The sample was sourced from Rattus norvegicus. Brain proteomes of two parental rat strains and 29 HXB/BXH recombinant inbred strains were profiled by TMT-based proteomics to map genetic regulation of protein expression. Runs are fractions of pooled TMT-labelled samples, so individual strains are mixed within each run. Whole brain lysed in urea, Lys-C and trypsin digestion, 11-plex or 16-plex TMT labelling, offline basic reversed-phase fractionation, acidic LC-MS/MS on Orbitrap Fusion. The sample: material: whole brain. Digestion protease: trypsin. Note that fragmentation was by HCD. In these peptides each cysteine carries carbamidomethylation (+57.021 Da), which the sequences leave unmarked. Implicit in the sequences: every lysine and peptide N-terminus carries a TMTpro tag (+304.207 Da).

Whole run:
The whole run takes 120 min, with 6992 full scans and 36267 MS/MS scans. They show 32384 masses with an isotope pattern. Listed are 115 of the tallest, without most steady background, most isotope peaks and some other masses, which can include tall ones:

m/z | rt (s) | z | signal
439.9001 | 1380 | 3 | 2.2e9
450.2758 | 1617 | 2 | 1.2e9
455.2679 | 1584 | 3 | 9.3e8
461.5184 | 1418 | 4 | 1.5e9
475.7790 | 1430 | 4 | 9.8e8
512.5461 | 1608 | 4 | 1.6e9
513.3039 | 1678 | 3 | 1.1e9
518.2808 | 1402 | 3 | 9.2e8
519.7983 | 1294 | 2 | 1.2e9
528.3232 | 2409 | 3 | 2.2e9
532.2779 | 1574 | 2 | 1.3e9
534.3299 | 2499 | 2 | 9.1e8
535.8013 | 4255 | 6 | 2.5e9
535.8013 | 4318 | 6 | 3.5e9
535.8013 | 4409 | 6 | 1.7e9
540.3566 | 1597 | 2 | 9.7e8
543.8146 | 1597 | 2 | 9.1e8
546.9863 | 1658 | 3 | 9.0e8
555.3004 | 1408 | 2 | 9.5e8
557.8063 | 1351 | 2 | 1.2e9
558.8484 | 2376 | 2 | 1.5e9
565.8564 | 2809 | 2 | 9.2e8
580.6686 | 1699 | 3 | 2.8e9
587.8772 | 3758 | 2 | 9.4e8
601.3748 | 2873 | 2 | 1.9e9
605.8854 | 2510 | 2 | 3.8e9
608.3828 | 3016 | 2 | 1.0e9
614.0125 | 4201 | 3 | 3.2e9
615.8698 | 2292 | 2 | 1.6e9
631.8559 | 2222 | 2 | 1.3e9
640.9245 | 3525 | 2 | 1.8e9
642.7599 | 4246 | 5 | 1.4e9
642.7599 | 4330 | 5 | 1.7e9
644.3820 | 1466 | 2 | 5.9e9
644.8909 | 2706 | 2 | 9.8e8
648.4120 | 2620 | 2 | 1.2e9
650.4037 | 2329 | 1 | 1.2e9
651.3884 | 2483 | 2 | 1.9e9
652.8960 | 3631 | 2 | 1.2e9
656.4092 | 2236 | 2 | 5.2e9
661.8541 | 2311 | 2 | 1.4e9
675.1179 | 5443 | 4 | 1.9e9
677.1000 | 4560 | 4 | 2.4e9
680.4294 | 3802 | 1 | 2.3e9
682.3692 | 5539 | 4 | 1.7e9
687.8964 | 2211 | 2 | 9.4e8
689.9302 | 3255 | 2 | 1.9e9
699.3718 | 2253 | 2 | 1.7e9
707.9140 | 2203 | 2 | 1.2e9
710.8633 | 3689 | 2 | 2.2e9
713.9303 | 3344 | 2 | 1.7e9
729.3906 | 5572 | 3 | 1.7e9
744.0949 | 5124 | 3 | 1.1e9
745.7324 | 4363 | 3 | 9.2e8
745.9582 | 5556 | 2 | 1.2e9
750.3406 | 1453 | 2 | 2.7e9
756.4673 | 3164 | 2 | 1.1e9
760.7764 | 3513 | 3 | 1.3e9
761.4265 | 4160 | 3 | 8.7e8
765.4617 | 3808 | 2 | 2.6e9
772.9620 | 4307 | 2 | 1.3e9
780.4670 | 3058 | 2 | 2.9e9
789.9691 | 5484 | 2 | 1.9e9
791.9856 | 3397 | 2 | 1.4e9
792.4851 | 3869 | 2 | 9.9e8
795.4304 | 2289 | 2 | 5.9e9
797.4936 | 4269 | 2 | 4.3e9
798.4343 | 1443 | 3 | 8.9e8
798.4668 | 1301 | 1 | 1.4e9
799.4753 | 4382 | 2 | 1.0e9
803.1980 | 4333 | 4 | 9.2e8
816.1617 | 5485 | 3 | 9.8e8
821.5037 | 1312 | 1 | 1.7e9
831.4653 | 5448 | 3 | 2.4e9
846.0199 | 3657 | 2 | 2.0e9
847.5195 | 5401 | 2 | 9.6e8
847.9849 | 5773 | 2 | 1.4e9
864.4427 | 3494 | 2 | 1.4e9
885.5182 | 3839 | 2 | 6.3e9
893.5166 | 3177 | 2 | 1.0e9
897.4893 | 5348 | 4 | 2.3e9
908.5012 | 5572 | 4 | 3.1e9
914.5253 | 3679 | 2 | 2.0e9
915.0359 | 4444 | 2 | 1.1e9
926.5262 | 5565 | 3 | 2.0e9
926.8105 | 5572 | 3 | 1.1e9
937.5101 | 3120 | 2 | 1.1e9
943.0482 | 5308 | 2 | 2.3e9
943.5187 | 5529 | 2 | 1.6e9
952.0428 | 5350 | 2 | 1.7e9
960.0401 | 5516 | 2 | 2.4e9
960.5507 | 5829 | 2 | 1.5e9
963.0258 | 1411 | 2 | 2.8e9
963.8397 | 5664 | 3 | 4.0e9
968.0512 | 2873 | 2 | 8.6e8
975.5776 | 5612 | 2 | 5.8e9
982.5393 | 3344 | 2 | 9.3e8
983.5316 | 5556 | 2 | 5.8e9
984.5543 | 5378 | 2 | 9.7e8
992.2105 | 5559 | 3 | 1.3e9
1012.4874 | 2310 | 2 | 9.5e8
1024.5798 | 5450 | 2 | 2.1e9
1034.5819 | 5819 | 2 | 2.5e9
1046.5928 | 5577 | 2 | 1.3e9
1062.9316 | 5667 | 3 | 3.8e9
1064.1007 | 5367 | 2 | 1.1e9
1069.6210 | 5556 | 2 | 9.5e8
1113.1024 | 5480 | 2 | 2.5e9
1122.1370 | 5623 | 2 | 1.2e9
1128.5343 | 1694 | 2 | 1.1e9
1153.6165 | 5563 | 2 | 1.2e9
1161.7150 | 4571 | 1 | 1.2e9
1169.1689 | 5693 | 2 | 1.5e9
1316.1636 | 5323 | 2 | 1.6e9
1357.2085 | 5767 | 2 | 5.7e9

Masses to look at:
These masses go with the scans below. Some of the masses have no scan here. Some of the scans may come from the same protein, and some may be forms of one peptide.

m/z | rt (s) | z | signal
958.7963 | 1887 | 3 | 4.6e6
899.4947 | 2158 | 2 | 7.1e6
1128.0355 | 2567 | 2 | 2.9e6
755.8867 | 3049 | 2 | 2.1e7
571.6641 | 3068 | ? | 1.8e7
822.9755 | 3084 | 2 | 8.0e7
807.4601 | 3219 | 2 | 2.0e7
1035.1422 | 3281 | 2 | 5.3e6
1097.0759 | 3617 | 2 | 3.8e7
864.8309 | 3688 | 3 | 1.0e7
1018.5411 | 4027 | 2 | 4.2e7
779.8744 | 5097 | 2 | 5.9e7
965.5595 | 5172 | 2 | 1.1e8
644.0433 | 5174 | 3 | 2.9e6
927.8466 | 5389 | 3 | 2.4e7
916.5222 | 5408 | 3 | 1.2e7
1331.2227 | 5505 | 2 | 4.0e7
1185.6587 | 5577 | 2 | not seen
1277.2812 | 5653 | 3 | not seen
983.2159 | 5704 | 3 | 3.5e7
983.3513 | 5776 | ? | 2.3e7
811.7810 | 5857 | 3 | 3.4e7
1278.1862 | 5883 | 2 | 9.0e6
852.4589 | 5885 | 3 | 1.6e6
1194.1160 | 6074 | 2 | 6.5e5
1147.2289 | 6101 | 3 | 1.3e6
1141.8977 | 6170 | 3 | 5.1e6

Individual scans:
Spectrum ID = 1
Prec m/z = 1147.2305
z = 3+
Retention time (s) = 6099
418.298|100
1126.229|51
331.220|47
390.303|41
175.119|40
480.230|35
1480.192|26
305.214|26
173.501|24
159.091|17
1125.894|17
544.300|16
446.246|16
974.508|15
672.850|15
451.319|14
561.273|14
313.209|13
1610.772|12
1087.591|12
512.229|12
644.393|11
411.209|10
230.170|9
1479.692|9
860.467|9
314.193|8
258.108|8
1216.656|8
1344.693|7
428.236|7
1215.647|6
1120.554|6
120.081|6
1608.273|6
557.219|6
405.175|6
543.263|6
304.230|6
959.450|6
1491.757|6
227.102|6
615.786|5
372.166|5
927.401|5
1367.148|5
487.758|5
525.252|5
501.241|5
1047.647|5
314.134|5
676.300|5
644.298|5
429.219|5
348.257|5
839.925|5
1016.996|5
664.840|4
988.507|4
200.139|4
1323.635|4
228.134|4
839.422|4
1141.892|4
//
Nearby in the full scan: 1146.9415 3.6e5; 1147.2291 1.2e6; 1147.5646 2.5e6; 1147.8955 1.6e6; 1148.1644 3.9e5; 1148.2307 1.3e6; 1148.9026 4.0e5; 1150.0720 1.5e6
What each peak is:
y1 +R: 175.119
y2 +R: 331.220
y3 +D: 446.246
y4 +D: 561.273
y5 +D: 676.300
y8^2 +M[Oxidation]VT: 512.229
b1 +L: 418.298
b3 +PE: 644.393
b5 +SE: 860.467
b6 +N: 974.508
b7 +L: 1087.591
b8 +Q: 1215.647
b9 +E: 1344.693
b10 +F: 1491.757
y2-H2O: 313.209
y2-NH3: 314.193
y3-H2O: 428.236
y3-NH3: 429.219
y4-H2O: 543.263
y8-CH4SO: 959.450
y8-CH4SO^2: 480.230
a1: 390.303
prec-CH4SO^3: 1125.894
int(NL-CO): 200.139
int(PE): 227.102
int(NL): 228.134
int(QE): 258.108
int(PES): 314.134
int(WAN): 372.166
int(QEF): 405.175
int(PESEN): 557.219
immonium F: 120.081
immonium W: 159.091
cleaved tag: 305.214
prec-CH4SO^3 13C: 1126.229
b8 13C: 1216.656
Match: LPESENLQEFWANLIGGVDM[Oxidation]VTDDDRR, probability 99%
From: Fatty acid synthase (Fasn, P12785)

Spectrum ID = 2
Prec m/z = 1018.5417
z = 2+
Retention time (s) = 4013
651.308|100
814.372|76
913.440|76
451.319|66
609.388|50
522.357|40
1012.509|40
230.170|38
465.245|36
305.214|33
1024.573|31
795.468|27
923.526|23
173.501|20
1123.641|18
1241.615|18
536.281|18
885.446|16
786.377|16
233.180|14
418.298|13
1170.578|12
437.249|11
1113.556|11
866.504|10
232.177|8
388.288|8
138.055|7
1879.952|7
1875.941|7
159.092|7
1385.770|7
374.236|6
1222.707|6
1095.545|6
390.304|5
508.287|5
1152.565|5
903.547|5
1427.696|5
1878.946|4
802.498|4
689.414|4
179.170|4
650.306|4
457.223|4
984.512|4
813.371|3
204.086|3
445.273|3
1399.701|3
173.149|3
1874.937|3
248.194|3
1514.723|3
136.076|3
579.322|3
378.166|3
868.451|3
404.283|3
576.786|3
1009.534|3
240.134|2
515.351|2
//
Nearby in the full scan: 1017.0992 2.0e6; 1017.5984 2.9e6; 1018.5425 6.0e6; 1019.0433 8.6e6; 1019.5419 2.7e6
What each peak is:
y1 +K: 451.319
y2 +A: 522.357
y3 +S: 609.388
y4 +W: 795.468
y5 +A: 866.504
y6 +G: 923.526
y7 +T: 1024.573
y8 +V: 1123.641
y9 +V: 1222.707
y10 +Y: 1385.770
b1 +C: 465.245
b2 +A: 536.281
b3 +D: 651.308
b4 +Y: 814.372
b5 +V: 913.440
b6 +V: 1012.509
b7 +T: 1113.556
b8 +G: 1170.578
b9 +A: 1241.615
b10 +W: 1427.696
b11 +S: 1514.723
b7-H2O: 1095.545
b8-H2O: 1152.565
a1: 437.249
a2: 508.287
a4: 786.377
a5: 885.446
a6: 984.512
a10: 1399.701
prec-H2O^2: 1009.534
int(DYV): 378.166
immonium Y: 136.076
immonium W: 159.092
cleaved tag: 305.214
Match: CADYVVTGAWSAK, probability 99%
From: Phosphoserine aminotransferase (Psat1, A0A0G2KAC0)

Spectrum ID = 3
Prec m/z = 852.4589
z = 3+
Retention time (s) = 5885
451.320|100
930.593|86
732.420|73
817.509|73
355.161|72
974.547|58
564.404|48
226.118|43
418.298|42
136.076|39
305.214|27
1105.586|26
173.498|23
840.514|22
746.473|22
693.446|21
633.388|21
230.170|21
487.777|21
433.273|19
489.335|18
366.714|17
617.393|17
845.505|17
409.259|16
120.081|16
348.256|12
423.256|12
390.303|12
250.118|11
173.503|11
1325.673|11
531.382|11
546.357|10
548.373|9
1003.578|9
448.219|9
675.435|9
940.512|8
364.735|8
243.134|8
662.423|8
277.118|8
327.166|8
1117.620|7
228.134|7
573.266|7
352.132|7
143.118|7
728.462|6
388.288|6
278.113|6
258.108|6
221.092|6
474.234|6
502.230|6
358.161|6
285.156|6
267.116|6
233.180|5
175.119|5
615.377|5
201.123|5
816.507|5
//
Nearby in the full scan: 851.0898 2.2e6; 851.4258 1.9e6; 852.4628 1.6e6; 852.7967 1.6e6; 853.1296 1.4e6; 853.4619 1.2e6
What each peak is:
y1 +K: 451.320
y2 +I: 564.404
y3 +E: 693.446
y4 +F: 840.514
y5 +Y: 1003.578
y6 +N: 1117.620
b1 +I: 418.298
b2 +A: 489.335
b3 +Q: 617.393
b4 +D: 732.420
b5 +L: 845.505
b6 +E: 974.547
b7 +M: 1105.586
b9 +YG: 1325.673
y3-H2O: 675.435
a1: 390.303
a5: 817.509
int(YG): 221.092
int(IN): 228.134
int(LE): 243.134
int(NY-CO): 250.118
int(FE): 277.118
int(NY): 278.113
int(GIN): 285.156
int(MYG): 352.132
int(DLE): 358.161
int(YGIN): 448.219
immonium F: 120.081
immonium Y: 136.076
cleaved tag: 305.214
Match: IAQDLEMYGINYFEIK, probability 99%
From: Ezrin (Ezr, P31977)

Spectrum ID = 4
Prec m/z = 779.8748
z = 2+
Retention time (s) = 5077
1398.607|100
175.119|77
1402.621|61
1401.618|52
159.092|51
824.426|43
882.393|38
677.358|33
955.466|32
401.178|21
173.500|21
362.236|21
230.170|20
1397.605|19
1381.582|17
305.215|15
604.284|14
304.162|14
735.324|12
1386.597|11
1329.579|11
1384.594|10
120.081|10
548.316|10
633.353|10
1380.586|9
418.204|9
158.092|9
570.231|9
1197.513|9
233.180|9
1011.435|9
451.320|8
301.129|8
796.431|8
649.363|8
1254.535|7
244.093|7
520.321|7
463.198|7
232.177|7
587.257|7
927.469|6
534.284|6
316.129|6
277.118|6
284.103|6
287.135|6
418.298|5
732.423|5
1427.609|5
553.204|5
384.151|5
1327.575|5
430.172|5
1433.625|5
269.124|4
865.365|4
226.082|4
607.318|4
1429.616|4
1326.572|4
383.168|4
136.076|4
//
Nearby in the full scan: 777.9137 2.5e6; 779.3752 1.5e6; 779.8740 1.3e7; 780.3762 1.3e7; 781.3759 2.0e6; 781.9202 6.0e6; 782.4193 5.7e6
What each peak is:
y1 +R: 175.119
y2 +E: 304.162
y3 +N: 418.204
y4 +W: 604.284
y5 +M: 735.324
y6 +F: 882.393
y7 +E: 1011.435
y8 +W: 1197.513
b1 +G: 362.236
b2 +W: 548.316
b3 +E: 677.358
b4 +F: 824.426
b5 +M: 955.466
y1-NH3: 158.092
y2-NH3: 287.135
y3-NH3: 401.178
y4-NH3: 587.257
y6-NH3: 865.365
a2: 520.321
a3: 649.363
a4: 796.431
a5: 927.469
int(NE-H2O): 226.082
int(NE): 244.093
int(EF): 277.118
int(WN): 301.129
int(WE): 316.129
int(WNE): 430.172
int(WEF): 463.198
immonium F: 120.081
immonium W: 159.092
cleaved tag: 305.215
Match: GWEFMWNER, probability 99%
From: Creatine kinase U-type, mitochondrial (Ckmt1, P25809) (or a close relative)

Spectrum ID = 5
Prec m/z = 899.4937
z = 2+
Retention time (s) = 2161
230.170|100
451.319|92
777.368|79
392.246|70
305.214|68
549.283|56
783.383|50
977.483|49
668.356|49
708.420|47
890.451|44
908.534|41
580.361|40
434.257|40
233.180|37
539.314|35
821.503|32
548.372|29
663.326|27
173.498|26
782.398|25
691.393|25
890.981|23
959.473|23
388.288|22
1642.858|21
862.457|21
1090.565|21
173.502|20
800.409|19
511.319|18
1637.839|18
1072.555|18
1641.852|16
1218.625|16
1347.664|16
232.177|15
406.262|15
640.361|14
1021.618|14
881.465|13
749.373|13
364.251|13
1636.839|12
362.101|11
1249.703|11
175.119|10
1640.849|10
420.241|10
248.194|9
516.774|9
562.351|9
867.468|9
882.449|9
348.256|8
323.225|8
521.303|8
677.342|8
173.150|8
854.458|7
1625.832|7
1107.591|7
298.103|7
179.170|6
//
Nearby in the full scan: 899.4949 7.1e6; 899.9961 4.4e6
What each peak is:
y1 +K: 451.319
y2 +E: 580.361
y3 +Q: 708.420
y4 +L: 821.503
y5 +S: 908.534
y6 +L: 1021.618
y8 +NN: 1249.703
b1 +E: 434.257
b2 +D: 549.283
b3 +N: 663.326
b4 +N: 777.368
b5 +L: 890.451
b6 +S: 977.483
b7 +L: 1090.565
b8 +Q: 1218.625
b9 +E: 1347.664
y2-H2O: 562.351
y3-NH3: 691.393
b6-H2O: 959.473
b7-H2O: 1072.555
a1: 406.262
a4: 749.373
a5: 862.457
prec-NH3^2: 890.981
cleaved tag: 305.214
Match: EDNNLSLQEK, probability 99%
From: IQ motif containing GTPase activating protein 1 (Iqgap1, A0A8I6AJK7)

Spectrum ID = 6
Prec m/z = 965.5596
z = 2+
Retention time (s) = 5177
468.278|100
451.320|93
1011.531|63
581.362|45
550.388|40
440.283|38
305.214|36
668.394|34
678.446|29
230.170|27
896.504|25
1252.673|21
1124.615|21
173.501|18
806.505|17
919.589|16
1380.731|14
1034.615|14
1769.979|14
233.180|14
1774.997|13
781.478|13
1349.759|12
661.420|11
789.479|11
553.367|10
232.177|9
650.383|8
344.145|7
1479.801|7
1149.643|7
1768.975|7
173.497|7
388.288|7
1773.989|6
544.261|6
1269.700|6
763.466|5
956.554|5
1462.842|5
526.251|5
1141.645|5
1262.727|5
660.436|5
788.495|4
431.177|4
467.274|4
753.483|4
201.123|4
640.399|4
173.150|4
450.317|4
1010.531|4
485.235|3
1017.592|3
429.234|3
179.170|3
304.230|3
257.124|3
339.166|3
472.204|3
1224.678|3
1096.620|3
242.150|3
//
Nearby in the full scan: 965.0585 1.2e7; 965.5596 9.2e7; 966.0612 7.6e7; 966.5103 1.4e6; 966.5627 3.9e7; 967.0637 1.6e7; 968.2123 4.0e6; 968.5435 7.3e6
What each peak is:
y1 +K: 451.320
y2 +V: 550.388
y3 +Q: 678.446
y4 +Q: 806.505
y5 +L: 919.589
y6 +D: 1034.615
y7 +D: 1149.643
y8 +L: 1262.727
y9 +S: 1349.759
y10 +I: 1462.842
b1 +Y: 468.278
b2 +I: 581.362
b3 +S: 668.394
b4 +L: 781.478
b5 +D: 896.504
b6 +D: 1011.531
b7 +L: 1124.615
b8 +Q: 1252.673
b9 +Q: 1380.731
b10 +V: 1479.801
y3-H2O: 660.436
y3-NH3: 661.420
y4-H2O: 788.495
y4-NH3: 789.479
y6-NH3: 1017.592
b3-H2O: 650.383
b4-H2O: 763.466
a1: 440.283
a2: 553.367
a3: 640.399
a4: 753.483
a7: 1096.620
a8: 1224.678
prec-H2O^2: 956.554
int(IS): 201.123
int(LQ): 242.150
int(QQ): 257.124
int(LDD): 344.145
int(ISLD): 429.234
int(SLDD): 431.177
int(DDLQ): 472.204
int(DLQQ): 485.235
cleaved tag: 305.214
Match: YISLDDLQQVK, probability 99%
From: Glycerophosphocholine cholinephosphodiesterase ENPP6 (Enpp6, B0BND0)

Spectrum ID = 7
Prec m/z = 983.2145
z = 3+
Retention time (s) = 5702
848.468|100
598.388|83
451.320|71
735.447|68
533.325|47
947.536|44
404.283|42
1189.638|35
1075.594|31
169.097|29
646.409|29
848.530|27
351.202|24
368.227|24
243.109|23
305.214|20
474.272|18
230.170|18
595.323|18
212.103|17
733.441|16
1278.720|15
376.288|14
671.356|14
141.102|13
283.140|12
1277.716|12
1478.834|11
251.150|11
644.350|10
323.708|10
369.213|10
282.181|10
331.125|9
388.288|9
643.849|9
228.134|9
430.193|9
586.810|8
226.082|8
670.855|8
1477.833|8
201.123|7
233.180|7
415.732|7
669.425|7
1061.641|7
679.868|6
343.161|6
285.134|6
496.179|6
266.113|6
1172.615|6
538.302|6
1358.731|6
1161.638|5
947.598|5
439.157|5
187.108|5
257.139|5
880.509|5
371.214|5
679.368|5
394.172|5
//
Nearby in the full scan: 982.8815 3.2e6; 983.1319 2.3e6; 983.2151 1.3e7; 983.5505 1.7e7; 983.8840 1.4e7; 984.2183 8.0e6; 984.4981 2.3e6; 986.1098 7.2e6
What each peak is:
y1 +K: 451.320
y2 +F: 598.388
y3 +H: 735.447
y3^2: 368.227
y4 +L: 848.530
y5 +V: 947.598
y6 +N: 1061.641
y8 +SE: 1277.716
y10 +SI: 1477.833
b1 +V: 404.283
b2 +E: 533.325
b3 +L: 646.409
b4 +S: 733.441
b5 +D: 848.468
b6 +V: 947.536
b7 +Q: 1075.594
b8 +N: 1189.638
b8-NH3: 1172.615
a1: 376.288
a8: 1161.638
int(PA-CO): 141.102
int(PA): 169.097
int(LS): 201.123
int(NP): 212.103
int(VQ): 228.134
int(QN): 243.109
int(LH): 251.150
int(HF-CO): 257.139
int(PAI): 282.181
int(NPA): 283.140
int(HF): 285.134
int(SEN): 331.125
int(DVQ): 343.161
int(PAIS): 369.213
int(SDVQ): 430.193
cleaved tag: 305.214
y8 13C: 1278.720
y10 13C: 1478.834
Match: VELSDVQNPAISISENVLHFK, probability 99%
From: Very-long-chain (3R)-3-hydroxyacyl-CoA dehydratase (Hacd3, A6J5D7)

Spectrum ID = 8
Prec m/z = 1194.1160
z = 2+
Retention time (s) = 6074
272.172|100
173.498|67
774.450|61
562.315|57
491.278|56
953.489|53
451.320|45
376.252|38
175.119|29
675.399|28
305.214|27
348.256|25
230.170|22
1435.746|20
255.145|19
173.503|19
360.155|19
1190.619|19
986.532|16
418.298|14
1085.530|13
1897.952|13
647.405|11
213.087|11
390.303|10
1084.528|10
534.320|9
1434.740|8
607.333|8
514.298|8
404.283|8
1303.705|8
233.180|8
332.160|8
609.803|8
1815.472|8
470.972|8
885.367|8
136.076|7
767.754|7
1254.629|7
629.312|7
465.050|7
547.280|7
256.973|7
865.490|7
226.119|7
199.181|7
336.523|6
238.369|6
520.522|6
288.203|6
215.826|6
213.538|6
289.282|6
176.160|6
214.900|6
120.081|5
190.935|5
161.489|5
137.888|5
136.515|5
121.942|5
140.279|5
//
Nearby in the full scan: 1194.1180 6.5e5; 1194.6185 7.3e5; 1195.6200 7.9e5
What each peak is:
y1 +R: 175.119
y2 +P: 272.172
y4 +LE: 514.298
y6 +FI: 774.450
y8 +PD: 986.532
y10 +GF: 1190.619
y11 +I: 1303.705
y12 +M: 1434.740
b1 +A: 376.252
b2 +D: 491.278
b3 +A: 562.315
b4 +I: 675.399
b6 +YD: 953.489
b7 +M: 1084.528
b9 +IG: 1254.629
y2-NH3: 255.145
a1: 348.256
a3: 534.320
a4: 647.405
int(PD): 213.087
int(FPD): 360.155
immonium F: 120.081
immonium Y: 136.076
cleaved tag: 305.214
Match: ADAIYDMIGFPDFILEPR, probability 99%
From: endothelin-converting enzyme 1 (Ece2, A0A8I6ATJ1)

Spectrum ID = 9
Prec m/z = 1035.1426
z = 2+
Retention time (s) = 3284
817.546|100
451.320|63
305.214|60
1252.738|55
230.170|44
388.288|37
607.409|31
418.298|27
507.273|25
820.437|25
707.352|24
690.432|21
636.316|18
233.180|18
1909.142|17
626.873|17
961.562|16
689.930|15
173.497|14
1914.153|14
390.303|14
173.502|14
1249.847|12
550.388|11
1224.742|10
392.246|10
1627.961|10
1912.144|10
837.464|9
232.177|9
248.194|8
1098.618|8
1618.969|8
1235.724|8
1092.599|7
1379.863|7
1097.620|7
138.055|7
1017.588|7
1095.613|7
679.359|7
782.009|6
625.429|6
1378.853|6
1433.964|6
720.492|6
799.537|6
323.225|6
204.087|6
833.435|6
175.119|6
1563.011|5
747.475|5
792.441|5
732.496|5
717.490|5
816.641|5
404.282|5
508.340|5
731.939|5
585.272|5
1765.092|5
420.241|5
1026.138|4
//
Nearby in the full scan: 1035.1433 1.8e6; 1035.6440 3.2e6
What each peak is:
y1 +K: 451.320
y2 +V: 550.388
y3 +G: 607.409
y4 +L: 720.492
y5 +P: 817.546
y6 +K: 1249.847
y6^2: 625.429
y8 +AL: 1433.964
y8^2: 717.490
y9 +E: 1563.011
y9^2: 782.009
b1 +S: 392.246
b2 +D: 507.273
b3 +E: 636.316
b4 +A: 707.352
b5 +L: 820.437
b6 +K: 1252.738
b6^2: 626.873
b8^2 +PL: 731.939
b10 +GV: 1618.969
a4: 679.359
a5: 792.441
a6: 1224.742
prec-H2O^2: 1026.138
cleaved tag: 305.214
Match: SDEALKPLGVK, probability 99%
From: Fatty acid synthase (Fasn, P12785)

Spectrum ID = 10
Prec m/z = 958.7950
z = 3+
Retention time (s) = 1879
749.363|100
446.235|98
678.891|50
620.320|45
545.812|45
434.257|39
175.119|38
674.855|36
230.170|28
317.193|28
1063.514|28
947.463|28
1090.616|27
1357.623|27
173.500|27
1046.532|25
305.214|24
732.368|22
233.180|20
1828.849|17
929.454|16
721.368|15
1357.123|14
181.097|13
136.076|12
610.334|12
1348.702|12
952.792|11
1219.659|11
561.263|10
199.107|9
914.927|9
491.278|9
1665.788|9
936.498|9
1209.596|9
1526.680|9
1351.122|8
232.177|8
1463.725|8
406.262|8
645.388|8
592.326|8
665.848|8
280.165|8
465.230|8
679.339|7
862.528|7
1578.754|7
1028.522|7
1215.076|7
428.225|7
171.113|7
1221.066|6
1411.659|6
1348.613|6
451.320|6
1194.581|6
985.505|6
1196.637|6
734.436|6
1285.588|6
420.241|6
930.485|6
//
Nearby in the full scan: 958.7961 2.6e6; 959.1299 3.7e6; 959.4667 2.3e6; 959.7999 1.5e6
What each peak is:
y1 +R: 175.119
y3 +AA: 317.193
y4 +E: 446.235
y5 +D: 561.263
y7 +PK: 1090.616
y7^2: 545.812
y8 +E: 1219.659
y8^2: 610.334
y9 +E: 1348.702
y9^2: 674.855
y10 +D: 1463.725
y10^2: 732.368
y11 +D: 1578.754
y12 +S: 1665.788
y13 +Y: 1828.849
y13^2: 914.927
y16^2 +PTV: 1063.514
y19^2 +GEE: 1221.066
b1 +E: 434.257
b2 +G: 491.278
b3 +E: 620.320
b4 +E: 749.363
b6 +PT: 947.463
b7 +V: 1046.532
b8 +Y: 1209.596
b10 +SD: 1411.659
b11 +D: 1526.680
b16^2: 1215.076
y4-H2O: 428.225
y9-H2O^2: 665.848
b6-H2O: 929.454
b7-H2O: 1028.522
a1: 406.262
a3: 592.326
a4: 721.368
prec-H2O^3: 952.792
int(PT-CO): 171.113
int(PT-H2O): 181.097
int(PT): 199.107
int(PKD): 645.388
immonium Y: 136.076
cleaved tag: 305.214
Match: EGEEPTVYSDDEEPKDEAAR, probability 99%
From: Membrane-associated progesterone receptor component 1 (Pgrmc1, P70580)

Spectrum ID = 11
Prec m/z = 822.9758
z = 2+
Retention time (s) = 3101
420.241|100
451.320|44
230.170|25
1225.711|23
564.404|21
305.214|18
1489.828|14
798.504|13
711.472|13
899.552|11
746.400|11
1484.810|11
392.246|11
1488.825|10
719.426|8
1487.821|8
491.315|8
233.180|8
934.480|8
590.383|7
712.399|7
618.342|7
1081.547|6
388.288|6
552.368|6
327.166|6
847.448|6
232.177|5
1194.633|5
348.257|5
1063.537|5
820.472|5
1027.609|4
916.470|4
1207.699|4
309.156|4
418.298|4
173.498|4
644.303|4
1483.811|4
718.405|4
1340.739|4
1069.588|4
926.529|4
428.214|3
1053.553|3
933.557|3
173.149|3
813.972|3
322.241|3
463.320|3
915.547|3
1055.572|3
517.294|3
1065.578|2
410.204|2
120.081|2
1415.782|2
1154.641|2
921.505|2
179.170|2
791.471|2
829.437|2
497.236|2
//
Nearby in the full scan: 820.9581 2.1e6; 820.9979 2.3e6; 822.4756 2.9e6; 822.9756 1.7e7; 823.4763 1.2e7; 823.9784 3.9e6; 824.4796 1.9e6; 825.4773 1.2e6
What each peak is:
y1 +K: 451.320
y2 +T: 552.368
y3 +C: 712.399
y5 +TL: 926.529
y6 +E: 1055.572
y7 +V: 1154.641
b1 +S: 392.246
b2 +V: 491.315
b3 +V: 590.383
b4 +E: 719.426
b5 +T: 820.472
b6 +L: 933.557
b8 +CT: 1194.633
b6-H2O: 915.547
a2: 463.320
prec-H2O^2: 813.972
cleaved tag: 305.214
Match: SVVETLCTK, probability 99%
From: Inositol polyphosphate-5-phosphatase A (Inpp5a, D3ZZX1)

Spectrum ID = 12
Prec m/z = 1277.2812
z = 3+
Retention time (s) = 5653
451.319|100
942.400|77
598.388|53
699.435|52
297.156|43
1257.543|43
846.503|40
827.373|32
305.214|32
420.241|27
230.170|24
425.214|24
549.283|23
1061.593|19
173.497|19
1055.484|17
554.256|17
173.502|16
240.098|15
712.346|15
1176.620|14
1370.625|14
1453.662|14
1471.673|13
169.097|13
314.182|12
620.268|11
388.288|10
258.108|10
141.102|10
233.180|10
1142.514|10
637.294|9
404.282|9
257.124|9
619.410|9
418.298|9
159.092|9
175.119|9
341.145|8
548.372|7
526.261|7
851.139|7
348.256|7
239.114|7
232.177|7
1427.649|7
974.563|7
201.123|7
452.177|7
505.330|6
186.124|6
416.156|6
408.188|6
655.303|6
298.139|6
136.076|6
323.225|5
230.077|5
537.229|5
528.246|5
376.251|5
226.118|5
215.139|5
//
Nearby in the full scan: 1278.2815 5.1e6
What each peak is:
y1 +K: 451.319
y2 +F: 598.388
y3 +T: 699.435
y4 +F: 846.503
y5 +Q: 974.563
y6 +S: 1061.593
y7 +D: 1176.620
b1 +D: 420.241
b2 +E: 549.283
b3 +Y: 712.346
b4 +D: 827.373
b5 +D: 942.400
b6 +L: 1055.484
b7 +S: 1142.514
b8 +D: 1257.543
b9 +L: 1370.625
b10 +T: 1471.673
b10-H2O: 1453.662
int(PA-CO): 141.102
int(PA): 169.097
int(LS): 201.123
int(LT): 215.139
int(ND): 230.077
int(QE-H2O): 240.098
int(QQ): 257.124
int(QE): 258.108
int(PAQ): 297.156
int(NDW): 416.156
int(PAQQ): 425.214
int(PAQQE): 554.256
int(PAQQET): 655.303
immonium Y: 136.076
immonium W: 159.092
cleaved tag: 305.214
Match: DEYDDLSDLTPAQQETLNDWDSQFTFK, probability 99%
From: Membrane-associated progesterone receptor component 1 (Pgrmc1, P70580)

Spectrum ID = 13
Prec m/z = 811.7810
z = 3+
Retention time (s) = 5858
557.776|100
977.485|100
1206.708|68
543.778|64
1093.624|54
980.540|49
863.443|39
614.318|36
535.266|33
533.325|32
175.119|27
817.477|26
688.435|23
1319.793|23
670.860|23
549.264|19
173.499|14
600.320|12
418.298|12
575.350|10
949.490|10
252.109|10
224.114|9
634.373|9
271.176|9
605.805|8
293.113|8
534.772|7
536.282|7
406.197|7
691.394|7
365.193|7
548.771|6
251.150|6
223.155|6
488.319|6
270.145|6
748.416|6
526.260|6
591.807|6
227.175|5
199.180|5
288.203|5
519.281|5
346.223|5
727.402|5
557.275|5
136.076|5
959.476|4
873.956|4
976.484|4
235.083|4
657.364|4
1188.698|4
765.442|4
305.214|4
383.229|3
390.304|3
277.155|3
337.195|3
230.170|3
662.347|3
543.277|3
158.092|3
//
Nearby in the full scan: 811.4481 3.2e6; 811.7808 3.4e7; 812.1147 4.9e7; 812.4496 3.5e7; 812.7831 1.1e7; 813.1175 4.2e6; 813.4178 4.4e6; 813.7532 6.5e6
What each peak is:
y1 +R: 175.119
y2 +I: 288.203
y4 +SI: 488.319
y5 +S: 575.350
y6 +L: 688.435
y7 +E: 817.477
y8 +Y: 980.540
y9 +L: 1093.624
y10 +L: 1206.708
y11 +L: 1319.793
b1 +L: 418.298
b2 +D: 533.325
b3 +T: 634.373
b4 +G: 691.394
b5 +G: 748.416
b6 +D: 863.443
b7 +N: 977.485
b8^2 +H: 557.776
b9^2 +L: 614.318
b10^2 +L: 670.860
b11^2 +L: 727.402
y1-NH3: 158.092
y2-NH3: 271.176
y10-H2O: 1188.698
b7-H2O: 959.476
b8-H2O^2: 548.771
b8-NH3^2: 549.264
b9-NH3^2: 605.805
b10-NH3^2: 662.347
a1: 390.304
a7: 949.490
int(LL-CO): 199.180
int(HL-CO): 223.155
int(NH-CO): 224.114
int(LL): 227.175
int(HL): 251.150
int(NH): 252.109
int(LY): 277.155
int(YE): 293.113
int(NHL): 365.193
int(LYE): 406.197
int(LLYE): 519.281
immonium Y: 136.076
cleaved tag: 305.214
Match: LDTGGDNHLLLYELSSIIR, probability 99%
From: cAMP and cAMP-inhibited cGMP 3',5'-cyclic phosphodiesterase 10A (Pde10a, Q9QYJ6)

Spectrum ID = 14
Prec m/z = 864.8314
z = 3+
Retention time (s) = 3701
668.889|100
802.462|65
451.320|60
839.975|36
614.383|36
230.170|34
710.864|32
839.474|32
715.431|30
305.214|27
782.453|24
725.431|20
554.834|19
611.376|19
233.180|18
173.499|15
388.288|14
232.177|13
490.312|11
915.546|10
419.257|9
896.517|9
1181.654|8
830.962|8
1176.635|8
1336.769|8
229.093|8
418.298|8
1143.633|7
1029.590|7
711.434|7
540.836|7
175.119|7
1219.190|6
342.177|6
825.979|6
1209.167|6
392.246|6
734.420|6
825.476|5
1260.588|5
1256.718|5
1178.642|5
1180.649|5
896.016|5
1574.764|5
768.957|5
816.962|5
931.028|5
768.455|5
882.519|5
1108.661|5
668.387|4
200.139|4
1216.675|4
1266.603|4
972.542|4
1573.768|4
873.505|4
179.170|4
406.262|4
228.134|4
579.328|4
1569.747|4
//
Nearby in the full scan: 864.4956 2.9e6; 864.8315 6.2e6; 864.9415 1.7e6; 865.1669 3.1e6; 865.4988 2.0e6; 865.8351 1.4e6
What each peak is:
y1 +K: 451.320
y2 +Y: 614.383
y3 +T: 715.431
y4 +S: 802.462
y5 +I: 915.546
y6 +N: 1029.590
y7 +N: 1143.633
y8 +I: 1256.718
b1 +N: 419.257
b3^2 +KQ: 490.312
b4 +E: 1108.661
b4^2: 554.834
b5^2 +L: 611.376
b6 +D: 1336.769
b6^2: 668.889
b7^2 +I: 725.431
b8^2 +N: 782.453
b9^2 +N: 839.474
b10^2 +I: 896.016
b9-NH3^2: 830.962
int(IN-CO): 200.139
int(IN): 228.134
int(NN): 229.093
int(INN): 342.177
cleaved tag: 305.214
b9^2 13C: 839.975
b10^2 13C: 896.517
Match: NKQELDINNISTYK, probability 99%
From: Calbindin (Calb1, P07171)

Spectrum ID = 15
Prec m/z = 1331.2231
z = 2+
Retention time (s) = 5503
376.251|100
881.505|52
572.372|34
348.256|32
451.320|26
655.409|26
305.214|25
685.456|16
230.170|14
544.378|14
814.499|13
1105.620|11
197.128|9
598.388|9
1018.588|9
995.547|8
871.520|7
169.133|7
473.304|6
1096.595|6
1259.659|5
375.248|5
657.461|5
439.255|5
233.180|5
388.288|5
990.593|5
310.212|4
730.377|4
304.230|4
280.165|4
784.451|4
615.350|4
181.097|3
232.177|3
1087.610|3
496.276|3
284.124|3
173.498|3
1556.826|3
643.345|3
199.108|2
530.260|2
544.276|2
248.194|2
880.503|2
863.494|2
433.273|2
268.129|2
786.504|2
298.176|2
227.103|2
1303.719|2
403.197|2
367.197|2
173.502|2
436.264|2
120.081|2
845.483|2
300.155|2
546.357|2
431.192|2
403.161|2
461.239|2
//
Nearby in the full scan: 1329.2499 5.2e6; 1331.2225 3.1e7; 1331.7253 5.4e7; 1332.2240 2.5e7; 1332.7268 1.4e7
What each peak is:
y1 +K: 451.320
y2 +F: 598.388
y3 +G: 655.409
y4 +E: 784.451
y5 +P: 881.505
y6 +N: 995.547
y7 +T: 1096.595
y8 +Y: 1259.659
y11 +PTV: 1556.826
b1 +A: 376.251
b2 +P: 473.304
b3 +V: 572.372
b4 +I: 685.456
b5 +E: 814.499
b6 +G: 871.520
b7 +F: 1018.588
b8 +S: 1105.620
b10 +PT: 1303.719
y5-H2O: 863.494
b8-H2O: 1087.610
a1: 348.256
a3: 544.378
a4: 657.461
a5: 786.504
a7: 990.593
int(PV-CO): 169.133
int(PT-H2O): 181.097
int(PV): 197.128
int(PT): 199.108
int(PE): 227.103
int(PTV-H2O): 280.165
int(PEG): 284.124
int(PTV): 298.176
int(IEG): 300.155
int(PVI): 310.212
int(PEGF): 431.192
int(PVIE): 439.255
int(PTVY): 461.239
int(PVIEG): 496.276
int(PVIEGF): 643.345
immonium F: 120.081
cleaved tag: 305.214
Match: APVIEGFSPTVYTNPEGFK, probability 99%
From: HIG1 domain family, member 2A (Higd2a, F7FGX2)

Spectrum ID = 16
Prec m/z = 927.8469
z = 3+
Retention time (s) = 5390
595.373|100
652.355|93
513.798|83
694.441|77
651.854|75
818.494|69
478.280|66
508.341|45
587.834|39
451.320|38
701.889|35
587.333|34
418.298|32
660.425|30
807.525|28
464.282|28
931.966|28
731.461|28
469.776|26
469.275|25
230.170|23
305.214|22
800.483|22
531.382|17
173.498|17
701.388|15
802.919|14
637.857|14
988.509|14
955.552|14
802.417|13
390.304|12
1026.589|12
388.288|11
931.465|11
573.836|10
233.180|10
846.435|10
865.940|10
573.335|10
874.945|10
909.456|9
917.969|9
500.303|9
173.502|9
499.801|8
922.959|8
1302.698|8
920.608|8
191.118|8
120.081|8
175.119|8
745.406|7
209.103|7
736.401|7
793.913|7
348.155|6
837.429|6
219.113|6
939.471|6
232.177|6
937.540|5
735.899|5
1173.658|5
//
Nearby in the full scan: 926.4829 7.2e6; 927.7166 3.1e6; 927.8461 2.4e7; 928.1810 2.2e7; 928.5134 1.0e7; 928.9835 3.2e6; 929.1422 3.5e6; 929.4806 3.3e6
What each peak is:
y1 +K: 451.320
y2 +G: 508.341
y3 +S: 595.373
y4 +V: 694.441
y5 +I: 807.525
y6 +L: 920.608
b1 +L: 418.298
b2 +L: 531.382
b3 +E: 660.425
b4 +A: 731.461
b5 +S: 818.494
b6 +H: 955.552
b6^2: 478.280
b7 +A: 1026.589
b7^2: 513.798
b8 +F: 1173.658
b8^2: 587.333
b9 +E: 1302.698
b9^2: 651.854
b10^2 +V: 701.388
b12^2 +SD: 802.417
b15^2 +SGN: 931.465
b5-H2O: 800.483
b6-H2O: 937.540
b6-H2O^2: 469.275
b11-H2O^2: 735.899
b15-NH3^2: 922.959
a1: 390.304
int(AF-CO): 191.118
int(HA): 209.103
int(AF): 219.113
int(AFE): 348.155
immonium F: 120.081
cleaved tag: 305.214
b6-H2O^2 13C: 469.776
b8^2 13C: 587.834
b9^2 13C: 652.355
b11-H2O^2 13C: 736.401
b12^2 13C: 802.919
Match: LLEASHAFEVSDSGNLIVSGK, probability 99%
From: Fatty acid synthase (Fasn, P12785)

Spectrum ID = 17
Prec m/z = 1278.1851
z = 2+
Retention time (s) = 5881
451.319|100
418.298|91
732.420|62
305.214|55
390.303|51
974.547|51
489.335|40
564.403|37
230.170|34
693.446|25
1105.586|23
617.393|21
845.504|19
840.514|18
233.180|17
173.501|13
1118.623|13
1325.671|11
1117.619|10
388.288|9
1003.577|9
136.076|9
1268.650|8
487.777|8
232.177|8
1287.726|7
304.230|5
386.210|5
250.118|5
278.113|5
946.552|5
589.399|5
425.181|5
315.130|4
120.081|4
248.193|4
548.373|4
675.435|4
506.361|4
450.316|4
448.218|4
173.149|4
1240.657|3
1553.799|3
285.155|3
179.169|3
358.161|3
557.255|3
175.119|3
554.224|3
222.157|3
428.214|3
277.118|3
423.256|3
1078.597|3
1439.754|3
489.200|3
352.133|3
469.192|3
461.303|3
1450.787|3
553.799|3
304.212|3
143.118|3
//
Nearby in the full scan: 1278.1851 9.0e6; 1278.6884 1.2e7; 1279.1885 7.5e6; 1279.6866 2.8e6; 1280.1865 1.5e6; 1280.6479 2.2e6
The same neutral mass as scan 3, at another charge and at about the same time. Shared peaks include that scan's b7, b9, y1, y2, y3, y4, y5 and y6.
What each peak is:
y1 +K: 451.319
y2 +I: 564.403
y3 +E: 693.446
y4 +F: 840.514
y5 +Y: 1003.577
y6 +N: 1117.619
y8 +GI: 1287.726
y9 +Y: 1450.787
b1 +I: 418.298
b2 +A: 489.335
b3 +Q: 617.393
b4 +D: 732.420
b5 +L: 845.504
b6 +E: 974.547
b7 +M: 1105.586
b8 +Y: 1268.650
b9 +G: 1325.671
y3-H2O: 675.435
a1: 390.303
a3: 589.399
a6: 946.552
a8: 1240.657
int(NY-CO): 250.118
int(FE): 277.118
int(NY): 278.113
int(GIN): 285.155
int(AQD): 315.130
int(MYG): 352.133
int(DLE): 358.161
int(NYF): 425.181
int(AQDL): 428.214
int(YGIN): 448.218
int(DLEM): 489.200
int(NYFE): 554.224
immonium F: 120.081
immonium Y: 136.076
cleaved tag: 305.214
y6 13C: 1118.623
Match: IAQDLEMYGINYFEIK, probability 99%
From: Ezrin (Ezr, P31977)

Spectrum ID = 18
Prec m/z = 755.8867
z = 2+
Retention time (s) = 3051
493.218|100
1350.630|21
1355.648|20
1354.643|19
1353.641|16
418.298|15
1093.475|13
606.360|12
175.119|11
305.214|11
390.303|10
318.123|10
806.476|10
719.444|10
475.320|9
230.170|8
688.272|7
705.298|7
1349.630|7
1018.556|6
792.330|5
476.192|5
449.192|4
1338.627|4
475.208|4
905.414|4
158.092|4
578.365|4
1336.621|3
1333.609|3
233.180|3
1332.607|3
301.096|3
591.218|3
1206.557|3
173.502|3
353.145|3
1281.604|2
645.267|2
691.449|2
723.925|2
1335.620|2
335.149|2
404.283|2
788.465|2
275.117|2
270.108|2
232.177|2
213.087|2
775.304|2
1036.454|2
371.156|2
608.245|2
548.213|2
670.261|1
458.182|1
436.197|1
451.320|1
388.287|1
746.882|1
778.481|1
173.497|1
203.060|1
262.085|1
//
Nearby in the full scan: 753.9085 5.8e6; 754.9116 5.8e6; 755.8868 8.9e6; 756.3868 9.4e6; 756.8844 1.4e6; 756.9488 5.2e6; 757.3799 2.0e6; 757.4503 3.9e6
What each peak is:
y1 +R: 175.119
y2 +C: 335.149
y3 +T: 436.197
y4 +G: 493.218
y5 +D: 608.245
y6 +P: 705.298
y7 +S: 792.330
y8 +L: 905.414
y9 +M: 1036.454
y10 +G: 1093.475
b1 +L: 418.298
b2 +G: 475.320
b3 +M: 606.360
b4 +L: 719.444
b5 +S: 806.476
b7 +PD: 1018.556
y1-NH3: 158.092
y2-NH3: 318.123
y4-H2O: 475.208
y4-NH3: 476.192
y5-NH3: 591.218
y6-NH3: 688.272
y7-NH3: 775.304
b5-H2O: 788.465
a1: 390.303
a3: 578.365
a4: 691.449
a5: 778.481
prec-H2O^2: 746.882
int(PD): 213.087
int(TC): 262.085
int(PDG): 270.108
int(PDGT): 371.156
cleaved tag: 305.214
Match: LGMLSPDGTCR, probability 99%
From: Fatty acid synthase (Fasn, P12785)

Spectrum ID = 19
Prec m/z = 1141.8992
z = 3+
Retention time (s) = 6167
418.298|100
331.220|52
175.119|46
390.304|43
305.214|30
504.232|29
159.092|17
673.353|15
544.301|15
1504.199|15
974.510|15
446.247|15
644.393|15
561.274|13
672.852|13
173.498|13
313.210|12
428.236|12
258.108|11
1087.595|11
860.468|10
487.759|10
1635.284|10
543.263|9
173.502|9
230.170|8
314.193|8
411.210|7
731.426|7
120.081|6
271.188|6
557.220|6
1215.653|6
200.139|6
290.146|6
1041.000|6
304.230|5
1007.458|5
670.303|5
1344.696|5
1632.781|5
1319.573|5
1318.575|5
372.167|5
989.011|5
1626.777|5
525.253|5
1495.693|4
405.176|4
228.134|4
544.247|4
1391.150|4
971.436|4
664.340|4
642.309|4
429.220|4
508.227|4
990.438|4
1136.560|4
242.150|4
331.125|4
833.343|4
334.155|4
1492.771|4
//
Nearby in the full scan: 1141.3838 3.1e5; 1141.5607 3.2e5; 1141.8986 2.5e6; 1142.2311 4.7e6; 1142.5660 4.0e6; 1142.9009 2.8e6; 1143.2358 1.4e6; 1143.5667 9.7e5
Compared with scan 1, the neutral mass is about 15.99 Da lighter. The peaks in common include that scan's b6, b7, b8, b9, y1, y2, y3 and y4. Shifted by that mass, divided by the ion's charge: scan 1's y8^2 to 504.232.
What each peak is:
y1 +R: 175.119
y2 +R: 331.220
y3 +D: 446.247
y4 +D: 561.274
y8: 1007.458
y8^2: 504.232
b1 +L: 418.298
b3 +PE: 644.393
b4 +S: 731.426
b5 +E: 860.468
b6 +N: 974.510
b7 +L: 1087.595
b8 +Q: 1215.653
b9 +E: 1344.696
y2-H2O: 313.210
y2-NH3: 314.193
y3-H2O: 428.236
y3-NH3: 429.220
y4-H2O: 543.263
y4-NH3: 544.247
y8-NH3: 990.438
y12-NH3: 1318.575
a1: 390.304
int(NL-CO): 200.139
int(NL): 228.134
int(LQ): 242.150
int(QE): 258.108
int(SEN): 331.125
int(FW): 334.155
int(WAN): 372.167
int(QEF): 405.176
int(PESEN): 557.220
int(PESENL): 670.303
immonium F: 120.081
immonium W: 159.092
cleaved tag: 305.214
y12-NH3 13C: 1319.573
Match: LPESENLQEFWANLIGGVDMVTDDDRR, probability 99%
From: Fatty acid synthase (Fasn, P12785)

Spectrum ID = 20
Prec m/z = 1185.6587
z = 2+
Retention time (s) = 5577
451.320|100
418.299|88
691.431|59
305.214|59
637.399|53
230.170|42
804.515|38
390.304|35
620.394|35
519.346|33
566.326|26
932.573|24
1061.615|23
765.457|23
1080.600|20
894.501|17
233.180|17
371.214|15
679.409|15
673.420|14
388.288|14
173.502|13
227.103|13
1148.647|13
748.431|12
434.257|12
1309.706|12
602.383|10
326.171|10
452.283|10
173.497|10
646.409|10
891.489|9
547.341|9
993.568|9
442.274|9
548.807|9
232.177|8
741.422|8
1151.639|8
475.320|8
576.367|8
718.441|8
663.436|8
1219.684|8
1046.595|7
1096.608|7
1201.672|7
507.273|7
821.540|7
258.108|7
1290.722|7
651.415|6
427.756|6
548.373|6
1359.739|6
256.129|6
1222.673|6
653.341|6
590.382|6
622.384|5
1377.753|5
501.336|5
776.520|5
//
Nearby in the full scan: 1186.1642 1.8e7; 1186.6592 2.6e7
What each peak is:
y1 +K: 451.320
y2 +W: 637.399
y3 +Q: 765.457
y4 +E: 894.501
y5 +V: 993.568
y6 +S: 1080.600
y7 +A: 1151.639
y8 +A: 1222.673
y9 +S: 1309.706
b1 +L: 418.299
b2 +T: 519.346
b3 +T: 620.394
b4 +A: 691.431
b5 +L: 804.515
b6 +Q: 932.573
b7 +E: 1061.615
b8 +S: 1148.647
b9 +A: 1219.684
b10 +A: 1290.722
b11 +S: 1377.753
y3-NH3: 748.431
b2-H2O: 501.336
b3-H2O: 602.383
b4-H2O: 673.420
b9-H2O: 1201.672
b11-H2O: 1359.739
a1: 390.304
a4: 663.436
a5: 776.520
int(QE): 258.108
cleaved tag: 305.214
Match: LTTALQESAASVEQWK, probability 99%
From: Homer protein homolog 2 (Homer2, O88801)

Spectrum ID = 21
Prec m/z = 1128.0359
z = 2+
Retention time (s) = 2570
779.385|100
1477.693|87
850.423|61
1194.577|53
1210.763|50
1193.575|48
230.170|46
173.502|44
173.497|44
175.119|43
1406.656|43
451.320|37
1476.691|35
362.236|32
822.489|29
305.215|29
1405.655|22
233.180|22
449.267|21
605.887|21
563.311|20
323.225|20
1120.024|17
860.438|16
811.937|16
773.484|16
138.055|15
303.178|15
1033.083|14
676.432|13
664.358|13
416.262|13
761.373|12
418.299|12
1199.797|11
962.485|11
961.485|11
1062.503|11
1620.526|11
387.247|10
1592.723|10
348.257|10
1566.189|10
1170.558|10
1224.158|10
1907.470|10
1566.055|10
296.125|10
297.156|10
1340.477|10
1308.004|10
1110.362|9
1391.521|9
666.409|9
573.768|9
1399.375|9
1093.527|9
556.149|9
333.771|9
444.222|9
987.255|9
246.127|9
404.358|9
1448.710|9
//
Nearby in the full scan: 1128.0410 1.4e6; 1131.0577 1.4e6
What each peak is:
y1 +R: 175.119
y2 +Q: 303.178
y3 +L: 416.262
y7: 860.438
y8 +T: 961.485
y10 +TM: 1193.575
y12 +PD: 1405.655
y13 +A: 1476.691
b1 +G: 362.236
b2 +S: 449.267
b3 +N: 563.311
b4 +T: 664.358
b5 +D: 779.385
b6 +A: 850.423
b8 +PD: 1062.503
b5-H2O: 761.373
cleaved tag: 305.215
y8 13C: 962.485
y10 13C: 1194.577
Match: GSNTDAPDTMTGNCLLQR, probability 99%
From: Ankyrin repeat and FYVE domain containing 1 (Ankfy1, A0A8I5Y6Q8)

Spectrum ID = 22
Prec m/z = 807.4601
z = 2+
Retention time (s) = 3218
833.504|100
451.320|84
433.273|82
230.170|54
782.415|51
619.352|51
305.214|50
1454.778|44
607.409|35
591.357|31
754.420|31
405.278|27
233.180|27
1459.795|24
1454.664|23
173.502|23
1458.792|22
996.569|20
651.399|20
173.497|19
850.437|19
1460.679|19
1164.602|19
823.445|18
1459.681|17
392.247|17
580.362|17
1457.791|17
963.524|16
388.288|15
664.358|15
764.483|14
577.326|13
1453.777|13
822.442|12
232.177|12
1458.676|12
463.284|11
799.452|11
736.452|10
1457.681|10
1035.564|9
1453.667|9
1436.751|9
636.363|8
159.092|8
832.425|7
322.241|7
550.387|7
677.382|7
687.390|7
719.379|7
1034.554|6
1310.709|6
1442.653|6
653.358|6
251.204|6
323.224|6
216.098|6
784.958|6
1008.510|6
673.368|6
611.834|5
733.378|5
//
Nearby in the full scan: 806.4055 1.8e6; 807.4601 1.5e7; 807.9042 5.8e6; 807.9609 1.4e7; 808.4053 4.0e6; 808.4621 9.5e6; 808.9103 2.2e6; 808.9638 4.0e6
What each peak is:
y1 +K: 451.320
y2 +E: 580.362
y3 +A: 651.399
y4 +L: 764.483
b1 +S: 392.247
b2 +A: 463.284
b3 +N: 577.326
b4 +S: 664.358
b5 +W: 850.437
b6 +L: 963.524
b7 +A: 1034.554
b5-H2O: 832.425
a4: 636.363
a5: 822.442
immonium W: 159.092
cleaved tag: 305.214
Match: SANSWLAEK, probability 99%
From: SBF1/SBF2 domain-containing protein (6430548M08Rikl, A6IZL7)

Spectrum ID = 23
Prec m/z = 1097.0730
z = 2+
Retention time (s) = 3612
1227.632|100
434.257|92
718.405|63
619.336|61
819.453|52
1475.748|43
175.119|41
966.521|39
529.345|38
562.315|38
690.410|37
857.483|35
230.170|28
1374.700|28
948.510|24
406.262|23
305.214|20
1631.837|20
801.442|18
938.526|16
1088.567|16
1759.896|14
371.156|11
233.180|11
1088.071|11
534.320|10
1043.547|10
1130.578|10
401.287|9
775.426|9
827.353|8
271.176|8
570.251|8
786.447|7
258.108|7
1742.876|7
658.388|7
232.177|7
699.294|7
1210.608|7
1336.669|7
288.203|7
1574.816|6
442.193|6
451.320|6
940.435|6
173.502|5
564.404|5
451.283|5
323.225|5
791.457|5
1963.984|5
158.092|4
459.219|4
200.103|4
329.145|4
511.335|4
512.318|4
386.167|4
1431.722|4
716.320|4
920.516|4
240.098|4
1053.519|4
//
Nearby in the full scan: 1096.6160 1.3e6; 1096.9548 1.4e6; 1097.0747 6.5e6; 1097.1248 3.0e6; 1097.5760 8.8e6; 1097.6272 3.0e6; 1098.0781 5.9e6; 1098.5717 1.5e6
What each peak is:
y1 +R: 175.119
y2 +I: 288.203
y3 +L: 401.287
y4 +Q: 529.345
y5 +E: 658.388
y6 +Q: 786.447
y7 +A: 857.483
y9 +GE: 1043.547
y10 +S: 1130.578
y11 +P: 1227.632
y12 +F: 1374.700
y13 +T: 1475.748
y14 +V: 1574.816
y15 +G: 1631.837
y16 +Q: 1759.896
b1 +E: 434.257
b2 +Q: 562.315
b3 +G: 619.336
b4 +V: 718.405
b5 +T: 819.453
b6 +F: 966.521
b10: 1336.669
y1-NH3: 158.092
y2-NH3: 271.176
y4-H2O: 511.335
y4-NH3: 512.318
y11-NH3: 1210.608
y16-NH3: 1742.876
b5-H2O: 801.442
b6-H2O: 948.510
a1: 406.262
a2: 534.320
a4: 690.410
a5: 791.457
a6: 938.526
prec-H2O^2: 1088.071
prec-NH3^2: 1088.567
int(AQ): 200.103
int(QE-H2O): 240.098
int(QE): 258.108
int(EAQ): 329.145
int(PSGE): 371.156
int(QEQ): 386.167
int(PSGEA): 442.193
int(PSGEAQ): 570.251
cleaved tag: 305.214
Match: EQGVTFPSGEAQEQLIR, probability 99%
From: Fatty acid synthase (Fasn, P12785)

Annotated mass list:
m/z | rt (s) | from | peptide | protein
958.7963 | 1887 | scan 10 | EGEEPTVYSDDEEPKDEAAR | Pgrmc1
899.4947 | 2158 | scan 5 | EDNNLSLQEK | Iqgap1
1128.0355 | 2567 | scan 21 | GSNTDAPDTMTGNCLLQR | Ankfy1
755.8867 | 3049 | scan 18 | LGMLSPDGTCR | Fasn
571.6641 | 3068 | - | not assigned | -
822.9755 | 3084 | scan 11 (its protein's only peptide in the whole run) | SVVETLCTK | Inpp5a (rests on one peptide)
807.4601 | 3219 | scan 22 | SANSWLAEK | SBF1/SBF2 domain-containing protein (A6IZL7)
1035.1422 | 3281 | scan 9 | SDEALKPLGVK | Fasn
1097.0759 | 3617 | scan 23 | EQGVTFPSGEAQEQLIR | Fasn
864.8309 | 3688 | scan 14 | NKQELDINNISTYK | Calb1
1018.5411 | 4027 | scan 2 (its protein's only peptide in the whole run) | CADYVVTGAWSAK | Psat1 (rests on one peptide)
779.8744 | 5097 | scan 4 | GWEFMWNER | Ckmt1 (or a close relative)
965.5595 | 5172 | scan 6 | YISLDDLQQVK | Enpp6
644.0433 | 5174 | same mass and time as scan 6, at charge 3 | YISLDDLQQVK | Enpp6
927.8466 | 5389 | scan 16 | LLEASHAFEVSDSGNLIVSGK | Fasn
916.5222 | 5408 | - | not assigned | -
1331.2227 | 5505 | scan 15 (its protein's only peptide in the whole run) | APVIEGFSPTVYTNPEGFK | Higd2a (rests on one peptide)
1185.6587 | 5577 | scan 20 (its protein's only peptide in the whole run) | LTTALQESAASVEQWK | Homer2 (rests on one peptide)
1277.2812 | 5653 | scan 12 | DEYDDLSDLTPAQQETLNDWDSQFTFK | Pgrmc1
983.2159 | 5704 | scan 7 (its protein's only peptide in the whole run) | VELSDVQNPAISISENVLHFK | Hacd3 (rests on one peptide)
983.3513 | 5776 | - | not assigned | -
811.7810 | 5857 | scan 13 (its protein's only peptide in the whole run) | LDTGGDNHLLLYELSSIIR | Pde10a (rests on one peptide)
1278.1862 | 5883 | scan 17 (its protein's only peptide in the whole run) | IAQDLEMYGINYFEIK | Ezr (rests on one peptide)
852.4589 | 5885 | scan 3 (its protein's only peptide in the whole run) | IAQDLEMYGINYFEIK | Ezr (rests on one peptide)
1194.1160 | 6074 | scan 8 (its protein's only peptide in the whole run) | ADAIYDMIGFPDFILEPR | Ece2 (rests on one peptide)
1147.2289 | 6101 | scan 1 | LPESENLQEFWANLIGGVDM[Oxidation]VTDDDRR | Fasn
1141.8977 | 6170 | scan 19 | LPESENLQEFWANLIGGVDMVTDDDRR | Fasn

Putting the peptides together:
- Scans 1, 9, 16, 18, 19 and 23: 5 peptides of Fatty acid synthase (Fasn, P12785). These scans cover residues 13-39, 203-213, 258-274, 523-533 and 937-957 of its 2505 residues.
- Scans 10 and 12: 2 peptides of Membrane-associated progesterone receptor component 1 (Pgrmc1, P70580). These scans cover residues 137-163 and 173-192 of its 195 residues.